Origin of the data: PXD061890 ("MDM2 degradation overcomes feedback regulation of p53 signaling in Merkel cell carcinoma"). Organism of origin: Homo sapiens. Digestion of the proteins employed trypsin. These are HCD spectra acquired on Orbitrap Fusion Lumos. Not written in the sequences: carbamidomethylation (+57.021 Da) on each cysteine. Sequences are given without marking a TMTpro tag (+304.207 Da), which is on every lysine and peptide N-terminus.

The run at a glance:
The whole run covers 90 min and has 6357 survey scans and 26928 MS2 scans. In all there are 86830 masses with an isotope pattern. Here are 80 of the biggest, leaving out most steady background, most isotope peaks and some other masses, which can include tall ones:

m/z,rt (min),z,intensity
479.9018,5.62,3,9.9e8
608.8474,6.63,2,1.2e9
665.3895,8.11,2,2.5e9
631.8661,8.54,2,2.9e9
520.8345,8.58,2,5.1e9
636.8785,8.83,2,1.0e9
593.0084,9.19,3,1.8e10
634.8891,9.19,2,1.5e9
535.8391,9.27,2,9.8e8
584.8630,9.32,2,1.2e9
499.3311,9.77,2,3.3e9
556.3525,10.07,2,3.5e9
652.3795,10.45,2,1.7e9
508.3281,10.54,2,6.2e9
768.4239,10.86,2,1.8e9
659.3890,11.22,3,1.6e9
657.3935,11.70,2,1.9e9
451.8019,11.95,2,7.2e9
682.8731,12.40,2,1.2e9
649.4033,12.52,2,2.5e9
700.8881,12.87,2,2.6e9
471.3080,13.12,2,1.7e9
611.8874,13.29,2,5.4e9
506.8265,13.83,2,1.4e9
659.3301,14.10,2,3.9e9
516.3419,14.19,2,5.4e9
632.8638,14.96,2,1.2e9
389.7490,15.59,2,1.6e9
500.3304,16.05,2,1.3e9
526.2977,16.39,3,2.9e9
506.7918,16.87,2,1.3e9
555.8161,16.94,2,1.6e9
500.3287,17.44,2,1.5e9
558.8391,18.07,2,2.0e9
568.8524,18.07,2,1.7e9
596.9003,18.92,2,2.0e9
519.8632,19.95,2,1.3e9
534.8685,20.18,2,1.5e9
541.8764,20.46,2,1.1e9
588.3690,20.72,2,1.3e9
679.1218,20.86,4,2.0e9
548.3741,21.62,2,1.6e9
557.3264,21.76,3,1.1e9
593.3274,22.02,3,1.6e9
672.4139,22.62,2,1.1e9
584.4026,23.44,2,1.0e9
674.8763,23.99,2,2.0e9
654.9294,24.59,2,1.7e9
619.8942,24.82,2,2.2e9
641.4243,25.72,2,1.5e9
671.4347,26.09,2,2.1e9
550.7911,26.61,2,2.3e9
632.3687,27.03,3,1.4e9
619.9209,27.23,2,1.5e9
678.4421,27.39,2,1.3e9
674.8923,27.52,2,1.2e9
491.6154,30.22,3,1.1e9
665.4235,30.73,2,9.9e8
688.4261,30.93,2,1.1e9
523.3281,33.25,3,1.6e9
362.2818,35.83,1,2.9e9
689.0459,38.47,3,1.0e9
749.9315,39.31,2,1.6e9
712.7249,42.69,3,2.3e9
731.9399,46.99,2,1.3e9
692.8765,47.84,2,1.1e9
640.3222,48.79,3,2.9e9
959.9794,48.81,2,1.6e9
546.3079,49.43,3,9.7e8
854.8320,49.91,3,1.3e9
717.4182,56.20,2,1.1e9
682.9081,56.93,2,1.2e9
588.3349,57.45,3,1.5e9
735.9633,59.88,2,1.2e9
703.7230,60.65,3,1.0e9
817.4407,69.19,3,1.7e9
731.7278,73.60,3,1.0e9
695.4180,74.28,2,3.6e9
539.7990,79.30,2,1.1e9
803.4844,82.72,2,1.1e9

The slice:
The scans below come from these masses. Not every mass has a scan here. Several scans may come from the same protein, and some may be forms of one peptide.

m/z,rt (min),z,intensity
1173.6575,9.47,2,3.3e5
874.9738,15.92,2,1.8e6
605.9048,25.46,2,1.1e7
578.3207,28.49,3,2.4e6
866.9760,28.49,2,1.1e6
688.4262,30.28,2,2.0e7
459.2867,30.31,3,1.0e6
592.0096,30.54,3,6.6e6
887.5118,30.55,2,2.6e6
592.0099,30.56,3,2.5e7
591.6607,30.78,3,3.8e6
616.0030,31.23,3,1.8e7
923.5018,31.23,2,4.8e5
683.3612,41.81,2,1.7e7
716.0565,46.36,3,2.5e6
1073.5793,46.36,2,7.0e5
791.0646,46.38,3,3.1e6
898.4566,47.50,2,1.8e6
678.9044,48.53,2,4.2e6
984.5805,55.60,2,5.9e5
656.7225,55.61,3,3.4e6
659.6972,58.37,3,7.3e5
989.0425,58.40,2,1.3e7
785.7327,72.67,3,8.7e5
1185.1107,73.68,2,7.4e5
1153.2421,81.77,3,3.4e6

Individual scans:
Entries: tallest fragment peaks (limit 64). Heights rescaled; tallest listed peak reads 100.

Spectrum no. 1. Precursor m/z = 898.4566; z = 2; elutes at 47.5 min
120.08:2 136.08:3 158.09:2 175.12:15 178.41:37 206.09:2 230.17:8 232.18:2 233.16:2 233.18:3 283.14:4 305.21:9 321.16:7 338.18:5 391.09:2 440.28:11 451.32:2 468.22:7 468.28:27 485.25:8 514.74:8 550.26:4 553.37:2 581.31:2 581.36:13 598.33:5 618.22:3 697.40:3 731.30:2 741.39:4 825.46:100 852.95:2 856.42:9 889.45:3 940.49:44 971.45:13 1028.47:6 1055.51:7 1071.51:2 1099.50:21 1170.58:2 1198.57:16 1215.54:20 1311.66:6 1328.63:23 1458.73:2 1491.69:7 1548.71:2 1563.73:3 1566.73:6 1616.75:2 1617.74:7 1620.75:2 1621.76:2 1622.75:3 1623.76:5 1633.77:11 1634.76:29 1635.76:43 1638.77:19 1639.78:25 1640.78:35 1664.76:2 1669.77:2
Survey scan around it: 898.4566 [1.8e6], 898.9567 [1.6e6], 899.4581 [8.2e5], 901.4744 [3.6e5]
First choice: YICDDGAVIFYR, 99%
Protein: Ubiquitin carboxyl-terminal hydrolase 47 (USP47, Q96K76)
Fragment ions: 120.08 is imm(F), 136.08 is imm(Y), 158.09 is y1-NH3, 175.12 is y1, 305.21 is cleaved tag, 321.16 is y2-NH3, 338.18 is y2, 391.09 is CDD internal, 440.28 is a1, 468.22 is y3-NH3, 468.28 is b1, 485.25 is y3, 553.37 is a2, 581.31 is y4-NH3, 581.36 is b2, 598.33 is y4, 697.40 is y5, 741.39 is b3, 825.46 is y7, 856.42 is b4, 889.45 is parent-H2O²⁺, 940.49 is y8, 971.45 is b5, 1028.47 is b6, 1055.51 is y9, 1071.51 is a7, 1099.50 is b7, 1170.58 is a8, 1198.57 is b8, 1215.54 is y10, 1311.66 is b9, 1328.63 is y11, 1458.73 is b10

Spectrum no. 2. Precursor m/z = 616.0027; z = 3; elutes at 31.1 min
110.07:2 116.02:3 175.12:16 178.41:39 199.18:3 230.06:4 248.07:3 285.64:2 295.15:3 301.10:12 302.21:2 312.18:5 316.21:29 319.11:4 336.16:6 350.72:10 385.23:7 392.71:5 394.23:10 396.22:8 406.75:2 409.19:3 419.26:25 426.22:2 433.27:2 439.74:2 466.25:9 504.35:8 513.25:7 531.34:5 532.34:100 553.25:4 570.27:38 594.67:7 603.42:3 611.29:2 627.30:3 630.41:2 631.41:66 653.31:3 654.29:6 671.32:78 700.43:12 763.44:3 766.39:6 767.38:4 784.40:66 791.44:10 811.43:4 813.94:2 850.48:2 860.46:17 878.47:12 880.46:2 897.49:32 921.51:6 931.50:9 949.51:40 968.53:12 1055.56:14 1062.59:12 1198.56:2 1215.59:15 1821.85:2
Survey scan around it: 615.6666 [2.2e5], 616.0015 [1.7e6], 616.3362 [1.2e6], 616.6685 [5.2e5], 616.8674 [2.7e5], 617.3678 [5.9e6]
First choice: NLVCSALLTGSNHR, 99%
Protein: Very large A-kinase anchor protein (CRYBG3, Q68DQ2)
Fragment ions: 110.07 is imm(H), 175.12 is y1, 230.06 is CS-H2O internal, 248.07 is CS internal, 285.64 is y5²⁺, 295.15 is y2-NH3, 301.10 is CSA-H2O internal, 312.18 is y2, 319.11 is CSA internal, 336.16 is y6²⁺, 392.71 is y7²⁺, 409.19 is y3-NH3, 419.26 is b1, 426.22 is y3, 504.35 is a2, 513.25 is y4, 532.34 is b2, 553.25 is y5-NH3, 570.27 is y5, 603.42 is a3, 631.41 is b3, 653.31 is y6-H2O, 654.29 is y6-NH3, 671.32 is y6, 763.44 is a4, 766.39 is y7-H2O, 767.38 is y7-NH3, 784.40 is y7, 791.44 is b4, 850.48 is a5, 860.46 is b5-H2O, 878.47 is b5, 880.46 is y8-NH3, 897.49 is y8, 921.51 is a6, 931.50 is b6-H2O, 949.51 is b6, 968.53 is y9, 1055.56 is y10, 1062.59 is b7, 1198.56 is y11-NH3, 1215.59 is y11

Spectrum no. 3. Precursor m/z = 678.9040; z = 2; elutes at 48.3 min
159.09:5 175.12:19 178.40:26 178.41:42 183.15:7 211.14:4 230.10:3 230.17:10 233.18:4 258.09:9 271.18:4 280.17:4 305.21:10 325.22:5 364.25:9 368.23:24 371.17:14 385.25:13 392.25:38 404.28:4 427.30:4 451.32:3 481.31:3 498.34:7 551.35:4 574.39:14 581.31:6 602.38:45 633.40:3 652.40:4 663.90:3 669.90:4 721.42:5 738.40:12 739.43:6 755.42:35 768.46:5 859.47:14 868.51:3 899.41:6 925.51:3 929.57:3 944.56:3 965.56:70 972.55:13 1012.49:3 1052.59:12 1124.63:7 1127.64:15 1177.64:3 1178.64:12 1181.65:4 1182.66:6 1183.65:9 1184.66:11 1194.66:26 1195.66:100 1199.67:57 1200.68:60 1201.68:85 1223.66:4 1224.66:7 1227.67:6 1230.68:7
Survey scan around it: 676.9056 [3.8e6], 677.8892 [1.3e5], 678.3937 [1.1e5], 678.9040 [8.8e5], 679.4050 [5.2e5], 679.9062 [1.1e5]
First choice: SPIPCLPLR, 99%
Protein: Lethal(3)malignant brain tumor-like protein 3 (L3MBTL3, Q96JM7)
Fragment ions: 175.12 is y1, 271.18 is y2-NH3, 305.21 is cleaved tag, 364.25 is a1, 368.23 is y3-NH3, 371.17 is IPC internal, 385.25 is y3, 392.25 is b1, 481.31 is y4-NH3, 498.34 is y4, 574.39 is a3, 581.31 is PIPCL internal, 602.38 is b3, 669.90 is parent-H2O²⁺, 738.40 is y6-NH3, 755.42 is y6, 859.47 is b5, 868.51 is y7, 944.56 is a6, 965.56 is y8, 972.55 is b6

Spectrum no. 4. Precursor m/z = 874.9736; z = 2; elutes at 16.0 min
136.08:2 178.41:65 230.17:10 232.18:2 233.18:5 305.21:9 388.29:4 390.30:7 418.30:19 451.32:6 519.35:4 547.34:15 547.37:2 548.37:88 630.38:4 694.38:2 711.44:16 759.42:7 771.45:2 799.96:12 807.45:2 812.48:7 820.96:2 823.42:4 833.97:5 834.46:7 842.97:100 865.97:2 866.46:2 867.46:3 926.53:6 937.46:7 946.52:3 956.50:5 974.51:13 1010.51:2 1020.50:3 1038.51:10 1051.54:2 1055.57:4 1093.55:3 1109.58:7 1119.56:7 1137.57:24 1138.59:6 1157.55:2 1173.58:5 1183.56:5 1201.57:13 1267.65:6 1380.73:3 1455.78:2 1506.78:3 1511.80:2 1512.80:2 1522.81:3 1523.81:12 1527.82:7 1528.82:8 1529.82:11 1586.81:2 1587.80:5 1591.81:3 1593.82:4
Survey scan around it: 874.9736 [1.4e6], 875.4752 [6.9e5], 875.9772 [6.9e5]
First choice: LEM[+15.9949]ENTYPK, 99%
Protein: Very large A-kinase anchor protein (CRYBG3, Q68DQ2)
Fragment ions: 136.08 is imm(Y), 305.21 is cleaved tag, 390.30 is a1, 418.30 is b1, 451.32 is y1, 519.35 is a2, 547.34 is b2, 548.37 is y2, 630.38 is b3-CH4SO, 694.38 is b3, 711.44 is y3, 759.42 is b4-CH4SO, 812.48 is y4, 823.42 is b4, 842.97 is parent-CH4SO²⁺, 865.97 is parent-H2O²⁺, 866.46 is parent-NH3²⁺, 926.53 is y5, 937.46 is b5, 974.51 is b6-CH4SO, 1010.51 is a6, 1020.50 is b6-H2O, 1038.51 is b6, 1055.57 is y6, 1137.57 is b7-CH4SO, 1173.58 is a7, 1183.56 is b7-H2O, 1201.57 is b7, 1267.65 is y8-CH4SO

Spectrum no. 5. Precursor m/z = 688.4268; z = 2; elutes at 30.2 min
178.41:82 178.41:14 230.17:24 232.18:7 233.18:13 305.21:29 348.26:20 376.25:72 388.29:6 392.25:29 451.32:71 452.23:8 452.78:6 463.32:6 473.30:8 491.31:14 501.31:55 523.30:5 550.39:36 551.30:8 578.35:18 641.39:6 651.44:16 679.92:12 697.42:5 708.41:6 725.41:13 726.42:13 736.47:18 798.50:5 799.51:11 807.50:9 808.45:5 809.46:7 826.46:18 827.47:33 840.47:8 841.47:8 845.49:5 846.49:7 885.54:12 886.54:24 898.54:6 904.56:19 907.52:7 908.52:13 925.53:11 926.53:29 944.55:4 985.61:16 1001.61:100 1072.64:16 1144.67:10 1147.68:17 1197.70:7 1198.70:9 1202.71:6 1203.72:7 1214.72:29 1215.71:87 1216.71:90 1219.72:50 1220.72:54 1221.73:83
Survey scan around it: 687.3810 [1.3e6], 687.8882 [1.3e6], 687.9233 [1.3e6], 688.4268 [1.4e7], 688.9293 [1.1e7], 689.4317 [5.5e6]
First choice: SVSFTVK, 99%
Protein: Very large A-kinase anchor protein (CRYBG3, Q68DQ2)
Fragment ions: 305.21 is cleaved tag, 392.25 is b1, 451.32 is y1, 463.32 is a2, 473.30 is b2-H2O, 491.31 is b2, 550.39 is y2, 578.35 is b3, 651.44 is y3, 697.42 is a4, 725.41 is b4, 798.50 is y4, 808.45 is b5-H2O, 826.46 is b5, 885.54 is y5, 907.52 is b6-H2O, 925.53 is b6

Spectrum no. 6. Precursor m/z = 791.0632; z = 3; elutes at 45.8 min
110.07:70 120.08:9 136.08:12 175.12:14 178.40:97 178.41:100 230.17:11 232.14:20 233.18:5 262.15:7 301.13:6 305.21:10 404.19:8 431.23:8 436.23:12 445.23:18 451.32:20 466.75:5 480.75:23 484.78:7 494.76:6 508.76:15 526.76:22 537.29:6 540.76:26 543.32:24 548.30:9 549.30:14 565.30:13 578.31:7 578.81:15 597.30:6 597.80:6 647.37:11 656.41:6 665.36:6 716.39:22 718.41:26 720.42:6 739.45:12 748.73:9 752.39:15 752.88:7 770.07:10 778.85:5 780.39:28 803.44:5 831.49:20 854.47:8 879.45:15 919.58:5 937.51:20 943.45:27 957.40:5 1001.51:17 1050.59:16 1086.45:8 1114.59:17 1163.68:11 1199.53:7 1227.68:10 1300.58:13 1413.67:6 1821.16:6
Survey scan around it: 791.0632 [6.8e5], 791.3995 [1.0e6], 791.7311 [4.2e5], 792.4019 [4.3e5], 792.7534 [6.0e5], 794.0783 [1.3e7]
First choice: NM[+15.9949]VDYHLIM[+31.9898]DMIPAISR, 60%; NM[+15.9949]VDYHLIMDM[+31.9898]IPAISR, 30%
Protein: RNA cytidine acetyltransferase (NAT10, Q9H0A0)
Fragment ions (top candidate): 110.07 is imm(H), 136.08 is imm(Y), 175.12 is y1, 262.15 is y2, 305.21 is cleaved tag, 540.76 is b6²⁺, 543.32 is y5, 597.30 is b7²⁺, 597.80 is b7²⁺ iso1, 656.41 is y6, 665.36 is b3, 716.39 is b4-CH4SO, 752.39 is a4, 780.39 is b4, 879.45 is b5-CH4SO, 943.45 is b5

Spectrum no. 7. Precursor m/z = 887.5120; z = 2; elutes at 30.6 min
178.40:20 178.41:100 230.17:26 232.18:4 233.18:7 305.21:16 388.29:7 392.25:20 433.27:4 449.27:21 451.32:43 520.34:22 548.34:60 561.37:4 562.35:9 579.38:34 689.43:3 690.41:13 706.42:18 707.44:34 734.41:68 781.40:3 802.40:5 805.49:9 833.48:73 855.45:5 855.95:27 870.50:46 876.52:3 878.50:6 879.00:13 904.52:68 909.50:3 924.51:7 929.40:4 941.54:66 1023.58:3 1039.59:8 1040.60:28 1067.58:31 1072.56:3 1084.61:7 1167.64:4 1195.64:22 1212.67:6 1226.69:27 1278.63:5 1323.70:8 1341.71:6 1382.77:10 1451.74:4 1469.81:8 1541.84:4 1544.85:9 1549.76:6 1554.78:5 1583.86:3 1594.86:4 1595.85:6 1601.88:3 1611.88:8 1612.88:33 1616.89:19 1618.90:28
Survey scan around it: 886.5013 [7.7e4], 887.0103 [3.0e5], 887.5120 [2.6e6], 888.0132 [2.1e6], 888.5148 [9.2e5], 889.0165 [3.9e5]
First choice: SGVWVAYQQK, 99%
Protein: Very large A-kinase anchor protein (CRYBG3, Q68DQ2)
Fragment ions: 305.21 is cleaved tag, 392.25 is b1, 449.27 is b2, 451.32 is y1, 520.34 is a3, 548.34 is b3, 561.37 is y2-H2O, 562.35 is y2-NH3, 579.38 is y2, 689.43 is y3-H2O, 690.41 is y3-NH3, 706.42 is a4, 707.44 is y3, 734.41 is b4, 805.49 is a5, 833.48 is b5, 870.50 is y4, 876.52 is a6, 878.50 is parent-H2O²⁺, 879.00 is parent-NH3²⁺, 904.52 is b6, 924.51 is y5-NH3, 941.54 is y5, 1023.58 is y6-NH3, 1039.59 is a7, 1040.60 is y6, 1067.58 is b7, 1167.64 is a8, 1195.64 is b8, 1226.69 is y7, 1323.70 is b9, 1382.77 is y9

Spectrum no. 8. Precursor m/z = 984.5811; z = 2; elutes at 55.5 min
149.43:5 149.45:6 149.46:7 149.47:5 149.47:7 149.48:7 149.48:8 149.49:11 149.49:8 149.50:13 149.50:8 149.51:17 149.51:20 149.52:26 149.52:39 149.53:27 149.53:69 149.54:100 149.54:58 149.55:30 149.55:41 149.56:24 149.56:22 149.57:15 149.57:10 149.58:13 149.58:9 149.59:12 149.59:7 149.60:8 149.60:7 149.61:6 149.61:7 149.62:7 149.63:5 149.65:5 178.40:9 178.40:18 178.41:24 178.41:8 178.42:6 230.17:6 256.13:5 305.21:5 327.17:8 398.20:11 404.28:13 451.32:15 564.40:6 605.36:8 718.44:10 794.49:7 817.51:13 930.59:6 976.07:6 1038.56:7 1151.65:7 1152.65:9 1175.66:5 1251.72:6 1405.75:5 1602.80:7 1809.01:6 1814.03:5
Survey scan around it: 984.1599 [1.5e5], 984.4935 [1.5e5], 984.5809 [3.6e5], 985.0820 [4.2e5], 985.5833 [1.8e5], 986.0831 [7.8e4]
First choice: VSNLVIEDTELK, 90%
Protein: Adenylyl cyclase-associated protein 1 (CAP1, Q01518)
Fragment ions: 305.21 is cleaved tag, 404.28 is b1, 451.32 is y1, 564.40 is y2, 605.36 is b3, 718.44 is b4, 794.49 is y4, 817.51 is b5, 930.59 is b6, 976.07 is parent-NH3²⁺, 1038.56 is y6, 1151.65 is y7, 1152.65 is y7 iso1

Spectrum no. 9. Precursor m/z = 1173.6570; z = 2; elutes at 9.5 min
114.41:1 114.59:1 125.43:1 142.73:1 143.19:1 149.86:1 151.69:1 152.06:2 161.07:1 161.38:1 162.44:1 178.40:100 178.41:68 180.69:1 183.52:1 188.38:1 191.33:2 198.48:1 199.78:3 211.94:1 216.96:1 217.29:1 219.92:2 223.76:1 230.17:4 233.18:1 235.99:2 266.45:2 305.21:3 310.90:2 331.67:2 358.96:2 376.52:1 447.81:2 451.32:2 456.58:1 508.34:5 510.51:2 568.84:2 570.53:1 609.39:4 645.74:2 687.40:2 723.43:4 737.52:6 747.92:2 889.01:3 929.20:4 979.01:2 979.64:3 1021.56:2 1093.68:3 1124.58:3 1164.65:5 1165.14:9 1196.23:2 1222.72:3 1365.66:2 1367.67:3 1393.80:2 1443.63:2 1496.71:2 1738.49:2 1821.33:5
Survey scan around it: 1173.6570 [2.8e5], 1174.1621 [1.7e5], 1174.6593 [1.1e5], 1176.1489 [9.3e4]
First choice: KLENEGNTENTGK, 99%
Protein: Transcription elongation factor A protein-like 2 (TCEAL2, Q9H3H9)
Fragment ions: 305.21 is cleaved tag, 451.32 is y1, 508.34 is y2, 609.39 is y3, 723.43 is y4, 737.52 is b1, 747.92 is b8²⁺, 979.64 is b3, 1093.68 is b4, 1124.58 is y8, 1164.65 is parent-H2O²⁺, 1165.14 is parent-NH3²⁺, 1222.72 is b5, 1367.67 is y10, 1393.80 is b7, 1496.71 is y11

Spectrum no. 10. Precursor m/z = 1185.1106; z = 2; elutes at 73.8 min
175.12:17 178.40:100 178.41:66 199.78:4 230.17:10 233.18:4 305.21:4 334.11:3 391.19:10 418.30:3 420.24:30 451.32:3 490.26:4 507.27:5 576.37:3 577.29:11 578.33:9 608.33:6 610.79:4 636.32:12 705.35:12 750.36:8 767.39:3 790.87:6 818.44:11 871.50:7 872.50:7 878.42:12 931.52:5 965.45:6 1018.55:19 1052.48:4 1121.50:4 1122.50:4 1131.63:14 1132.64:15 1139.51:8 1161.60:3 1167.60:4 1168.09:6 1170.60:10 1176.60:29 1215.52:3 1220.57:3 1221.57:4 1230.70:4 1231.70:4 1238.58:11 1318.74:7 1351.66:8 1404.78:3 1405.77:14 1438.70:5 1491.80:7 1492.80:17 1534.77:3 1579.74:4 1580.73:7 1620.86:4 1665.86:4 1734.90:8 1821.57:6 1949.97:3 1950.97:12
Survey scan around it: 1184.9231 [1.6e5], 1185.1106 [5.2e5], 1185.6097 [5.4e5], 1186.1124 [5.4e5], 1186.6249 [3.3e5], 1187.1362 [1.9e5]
First choice: DSENQSSSVLSLLQSVSER, 99%
Protein: Very large A-kinase anchor protein (CRYBG3, Q68DQ2)
Fragment ions: 175.12 is y1, 305.21 is cleaved tag, 391.19 is y3, 420.24 is b1, 490.26 is y4, 507.27 is b2, 577.29 is y5, 608.33 is a3, 636.32 is b3, 705.35 is y6, 750.36 is b4, 818.44 is y7, 878.42 is b5, 931.52 is y8, 965.45 is b6, 1018.55 is y9, 1052.48 is b7, 1121.50 is b8-H2O, 1122.50 is b8-H2O iso1, 1131.63 is y10, 1132.64 is y10 iso1, 1139.51 is b8, 1176.60 is parent-NH3²⁺, 1220.57 is b9-H2O, 1221.57 is b9-H2O iso1, 1230.70 is y11, 1231.70 is y11 iso1, 1238.58 is b9, 1351.66 is b10, 1404.78 is y13, 1438.70 is b11, 1491.80 is y14, 1949.97 is y18

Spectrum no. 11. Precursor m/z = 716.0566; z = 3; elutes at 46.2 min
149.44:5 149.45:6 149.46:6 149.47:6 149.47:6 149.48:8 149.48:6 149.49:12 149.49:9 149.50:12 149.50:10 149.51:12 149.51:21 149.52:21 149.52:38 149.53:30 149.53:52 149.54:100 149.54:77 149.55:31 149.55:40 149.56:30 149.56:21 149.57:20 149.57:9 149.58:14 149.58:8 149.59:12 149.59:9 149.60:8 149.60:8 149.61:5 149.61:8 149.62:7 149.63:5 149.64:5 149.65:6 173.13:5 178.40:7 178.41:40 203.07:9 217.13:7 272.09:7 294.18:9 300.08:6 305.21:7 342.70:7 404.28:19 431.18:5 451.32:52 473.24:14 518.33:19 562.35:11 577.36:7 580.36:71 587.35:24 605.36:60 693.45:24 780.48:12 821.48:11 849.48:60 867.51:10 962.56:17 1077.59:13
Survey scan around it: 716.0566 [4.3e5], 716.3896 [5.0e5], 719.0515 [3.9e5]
First choice: VNSPFLDSDSSLEK, 99%
Protein: Very large A-kinase anchor protein (CRYBG3, Q68DQ2)
Fragment ions: 305.21 is cleaved tag, 404.28 is b1, 431.18 is LDSD internal, 451.32 is y1, 473.24 is PFLD internal, 518.33 is b2, 562.35 is y2-H2O, 577.36 is a3, 580.36 is y2, 587.35 is b3-H2O, 605.36 is b3, 693.45 is y3, 780.48 is y4, 821.48 is a5, 849.48 is b5, 867.51 is y5, 962.56 is b6, 1077.59 is b7

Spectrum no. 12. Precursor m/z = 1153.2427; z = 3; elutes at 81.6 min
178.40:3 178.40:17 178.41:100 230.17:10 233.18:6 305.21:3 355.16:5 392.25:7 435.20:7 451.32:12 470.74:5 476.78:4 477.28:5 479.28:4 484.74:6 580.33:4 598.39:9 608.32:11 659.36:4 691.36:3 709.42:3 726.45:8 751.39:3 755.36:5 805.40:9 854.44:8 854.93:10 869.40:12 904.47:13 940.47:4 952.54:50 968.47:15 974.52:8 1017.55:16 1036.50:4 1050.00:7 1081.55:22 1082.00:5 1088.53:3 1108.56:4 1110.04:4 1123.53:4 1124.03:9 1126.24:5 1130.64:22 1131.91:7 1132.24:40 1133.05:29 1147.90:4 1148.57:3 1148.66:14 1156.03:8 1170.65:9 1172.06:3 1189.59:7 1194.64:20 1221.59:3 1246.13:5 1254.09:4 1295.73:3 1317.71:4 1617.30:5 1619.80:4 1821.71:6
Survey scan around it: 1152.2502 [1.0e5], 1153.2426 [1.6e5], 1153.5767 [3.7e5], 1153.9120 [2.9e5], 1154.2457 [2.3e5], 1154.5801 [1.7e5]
First choice: not identified

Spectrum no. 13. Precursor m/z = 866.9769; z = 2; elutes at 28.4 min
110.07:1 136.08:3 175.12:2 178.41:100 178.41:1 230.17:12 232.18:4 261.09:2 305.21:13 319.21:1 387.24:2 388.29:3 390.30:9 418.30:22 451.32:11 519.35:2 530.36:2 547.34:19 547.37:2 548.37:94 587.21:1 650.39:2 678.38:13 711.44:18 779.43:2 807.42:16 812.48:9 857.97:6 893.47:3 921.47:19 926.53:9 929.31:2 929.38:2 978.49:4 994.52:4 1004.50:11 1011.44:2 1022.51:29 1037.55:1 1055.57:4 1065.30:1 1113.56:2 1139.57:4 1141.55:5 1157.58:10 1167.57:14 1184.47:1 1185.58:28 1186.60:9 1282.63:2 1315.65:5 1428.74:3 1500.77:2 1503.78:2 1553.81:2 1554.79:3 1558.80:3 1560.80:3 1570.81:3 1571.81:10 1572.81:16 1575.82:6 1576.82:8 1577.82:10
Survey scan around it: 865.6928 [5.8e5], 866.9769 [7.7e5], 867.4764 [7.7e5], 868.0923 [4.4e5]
Against scan 4, this peptide measures about 15.99 Da lighter. The peaks in common include scan 4's b1, b2, y1, y2, y3, y4, y5 and y6. Shifted by that mass: that scan's b3 to 678.38, b4 to 807.42, b5 to 921.47, b6 to 1022.51, b7 to 1185.58.
First choice: LEMENTYPK, 99%
Protein: Very large A-kinase anchor protein (CRYBG3, Q68DQ2)
Fragment ions: 136.08 is imm(Y), 261.09 is EM internal, 305.21 is cleaved tag, 390.30 is a1, 418.30 is b1, 451.32 is y1, 519.35 is a2, 530.36 is y2-H2O, 547.34 is b2, 548.37 is y2, 650.39 is a3, 678.38 is b3, 711.44 is y3, 779.43 is a4, 807.42 is b4, 812.48 is y4, 857.97 is parent-H2O²⁺, 893.47 is a5, 921.47 is b5, 926.53 is y5, 994.52 is a6, 1004.50 is b6-H2O, 1022.51 is b6, 1037.55 is y6-H2O, 1055.57 is y6, 1157.58 is a7, 1167.57 is b7-H2O, 1185.58 is b7, 1282.63 is b8, 1315.65 is y8

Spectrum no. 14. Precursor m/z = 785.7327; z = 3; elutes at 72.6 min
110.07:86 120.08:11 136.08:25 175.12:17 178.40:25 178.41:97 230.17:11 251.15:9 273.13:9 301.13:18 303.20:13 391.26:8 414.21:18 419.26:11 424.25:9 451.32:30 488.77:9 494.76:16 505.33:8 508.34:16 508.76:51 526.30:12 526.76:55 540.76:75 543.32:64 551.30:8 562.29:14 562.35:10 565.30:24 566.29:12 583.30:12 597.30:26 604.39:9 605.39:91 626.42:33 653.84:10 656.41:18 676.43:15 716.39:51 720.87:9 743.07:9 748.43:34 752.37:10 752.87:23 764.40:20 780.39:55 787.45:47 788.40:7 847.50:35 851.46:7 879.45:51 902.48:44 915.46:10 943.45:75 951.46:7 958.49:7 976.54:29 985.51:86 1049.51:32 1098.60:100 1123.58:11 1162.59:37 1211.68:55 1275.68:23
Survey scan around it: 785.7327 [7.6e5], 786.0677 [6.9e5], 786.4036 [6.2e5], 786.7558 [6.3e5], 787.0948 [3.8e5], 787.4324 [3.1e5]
First choice: NM[+15.9949]VDYHLIM[+15.9949]DMIPAISR, 99%
Protein: RNA cytidine acetyltransferase (NAT10, Q9H0A0)
Fragment ions: 110.07 is imm(H), 136.08 is imm(Y), 175.12 is y1, 391.26 is a1, 414.21 is YHL internal, 419.26 is b1, 526.30 is y5-NH3, 540.76 is b6²⁺, 543.32 is y5, 566.29 is b2, 597.30 is b7²⁺, 653.84 is b8²⁺, 656.41 is y6, 716.39 is b4-CH4SO, 764.40 is parent-CH4SO³⁺, 780.39 is b4, 787.45 is y7, 788.40 is y13²⁺, 879.45 is b5-CH4SO, 902.48 is y8, 915.46 is a5, 943.45 is b5, 985.51 is y9-CH4SO, 1049.51 is y9, 1098.60 is y10-CH4SO, 1162.59 is y10, 1211.68 is y11-CH4SO, 1275.68 is y11

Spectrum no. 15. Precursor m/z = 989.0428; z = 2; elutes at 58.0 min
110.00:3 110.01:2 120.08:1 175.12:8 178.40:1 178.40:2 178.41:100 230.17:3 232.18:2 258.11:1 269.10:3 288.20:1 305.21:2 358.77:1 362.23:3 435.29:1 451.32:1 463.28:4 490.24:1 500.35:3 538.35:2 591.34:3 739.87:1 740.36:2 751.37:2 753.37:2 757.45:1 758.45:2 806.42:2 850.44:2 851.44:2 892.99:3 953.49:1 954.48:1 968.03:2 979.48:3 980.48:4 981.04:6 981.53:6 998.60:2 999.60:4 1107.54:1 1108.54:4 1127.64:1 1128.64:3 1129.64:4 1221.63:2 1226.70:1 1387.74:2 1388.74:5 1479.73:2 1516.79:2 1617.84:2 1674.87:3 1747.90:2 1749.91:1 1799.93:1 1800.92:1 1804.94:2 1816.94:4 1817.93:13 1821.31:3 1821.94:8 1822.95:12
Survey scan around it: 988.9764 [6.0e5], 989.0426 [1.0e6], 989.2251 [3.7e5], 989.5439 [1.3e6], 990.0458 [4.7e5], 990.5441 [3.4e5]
First choice: GTQCVEQIQELVLR, 90%
Protein: BRCA2 and CDKN1A-interacting protein (BCCIP, Q9P287)
Fragment ions: 175.12 is y1, 288.20 is y2, 305.21 is cleaved tag, 362.23 is b1, 435.29 is a2, 463.28 is b2, 500.35 is y4, 591.34 is b3, 751.37 is b4, 757.45 is y6, 850.44 is b5, 851.44 is b5 iso1, 979.48 is b6, 980.48 is b6 iso1, 998.60 is y8, 1107.54 is b7, 1127.64 is y9, 1226.70 is y10

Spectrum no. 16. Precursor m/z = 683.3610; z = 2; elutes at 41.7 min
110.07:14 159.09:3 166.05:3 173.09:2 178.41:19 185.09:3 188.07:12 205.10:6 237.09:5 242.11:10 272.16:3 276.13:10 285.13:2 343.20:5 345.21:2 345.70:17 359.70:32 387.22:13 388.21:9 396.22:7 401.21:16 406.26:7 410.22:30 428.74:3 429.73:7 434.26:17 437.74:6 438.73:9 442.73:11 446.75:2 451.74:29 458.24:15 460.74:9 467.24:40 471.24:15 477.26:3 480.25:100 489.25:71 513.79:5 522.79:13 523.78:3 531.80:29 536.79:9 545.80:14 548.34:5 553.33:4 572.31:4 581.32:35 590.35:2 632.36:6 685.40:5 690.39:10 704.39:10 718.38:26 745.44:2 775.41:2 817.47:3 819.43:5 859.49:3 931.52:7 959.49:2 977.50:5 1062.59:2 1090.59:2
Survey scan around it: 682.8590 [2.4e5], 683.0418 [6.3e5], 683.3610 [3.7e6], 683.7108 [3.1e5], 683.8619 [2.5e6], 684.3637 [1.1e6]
First choice: EFHTTGLAW, 99%
Protein: Adenylyl cyclase-associated protein 1 (CAP1, Q01518)
Fragment ions: 110.07 is imm(H), 159.09 is imm(W), 205.10 is y1, 272.16 is TGL internal, 276.13 is y2, 285.13 is FH internal, 343.20 is TGLA internal, 401.21 is b4-H2O²⁺, 406.26 is a1, 410.22 is b4²⁺, 434.26 is b1, 451.74 is b5-H2O²⁺, 460.74 is b5²⁺, 480.25 is b6-H2O²⁺, 489.25 is b6²⁺, 536.79 is b7-H2O²⁺, 545.80 is b7²⁺, 553.33 is a2, 572.31 is b8-H2O²⁺, 581.32 is b2, 690.39 is a3, 718.38 is b3, 819.43 is b4, 959.49 is b6-H2O, 977.50 is b6, 1062.59 is a7, 1090.59 is b7

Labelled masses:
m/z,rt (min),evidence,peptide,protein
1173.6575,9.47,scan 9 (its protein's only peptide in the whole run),KLENEGNTENTGK,TCEAL2 (rests on one peptide)
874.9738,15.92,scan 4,LEM[+15.9949]ENTYPK,CRYBG3
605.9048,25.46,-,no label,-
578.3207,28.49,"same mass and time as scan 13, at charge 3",LEMENTYPK,CRYBG3
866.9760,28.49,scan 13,LEMENTYPK,CRYBG3
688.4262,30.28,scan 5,SVSFTVK,CRYBG3
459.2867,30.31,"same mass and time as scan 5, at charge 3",SVSFTVK,CRYBG3
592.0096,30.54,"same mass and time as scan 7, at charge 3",SGVWVAYQQK,CRYBG3
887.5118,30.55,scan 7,SGVWVAYQQK,CRYBG3
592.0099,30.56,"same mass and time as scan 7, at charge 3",SGVWVAYQQK,CRYBG3
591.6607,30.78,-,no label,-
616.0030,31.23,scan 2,NLVCSALLTGSNHR,CRYBG3
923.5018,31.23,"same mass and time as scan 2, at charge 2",NLVCSALLTGSNHR,CRYBG3
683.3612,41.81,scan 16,EFHTTGLAW,CAP1
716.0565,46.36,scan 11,VNSPFLDSDSSLEK,CRYBG3
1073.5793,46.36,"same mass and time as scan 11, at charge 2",VNSPFLDSDSSLEK,CRYBG3
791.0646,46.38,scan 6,NM[+15.9949]VDYHLIM[+31.9898]DMIPAISR (site uncertain),NAT10
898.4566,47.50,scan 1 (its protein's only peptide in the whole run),YICDDGAVIFYR,USP47 (rests on one peptide)
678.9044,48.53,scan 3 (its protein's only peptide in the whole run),SPIPCLPLR,L3MBTL3 (rests on one peptide)
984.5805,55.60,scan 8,VSNLVIEDTELK,CAP1
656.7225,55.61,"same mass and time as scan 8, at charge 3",VSNLVIEDTELK,CAP1
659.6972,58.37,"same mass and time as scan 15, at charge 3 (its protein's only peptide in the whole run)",GTQCVEQIQELVLR,BCCIP (rests on one peptide)
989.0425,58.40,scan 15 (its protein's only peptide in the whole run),GTQCVEQIQELVLR,BCCIP (rests on one peptide)
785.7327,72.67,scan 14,NM[+15.9949]VDYHLIM[+15.9949]DMIPAISR,NAT10
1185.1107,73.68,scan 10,DSENQSSSVLSLLQSVSER,CRYBG3
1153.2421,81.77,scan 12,no label,-

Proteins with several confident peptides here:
- Scans 2, 4, 5, 7, 10, 11 and 13: 6 peptides of Very large A-kinase anchor protein (CRYBG3, Q68DQ2). These scans cover residues 377-390, 1005-1018, 1736-1744, 2115-2133, 2421-2427 and 2613-2622 of its 2970 residues.
- Scans 8 and 16: 2 peptides of Adenylyl cyclase-associated protein 1 (CAP1, Q01518). These scans cover residues 199-207 and 337-348 of its 475 residues.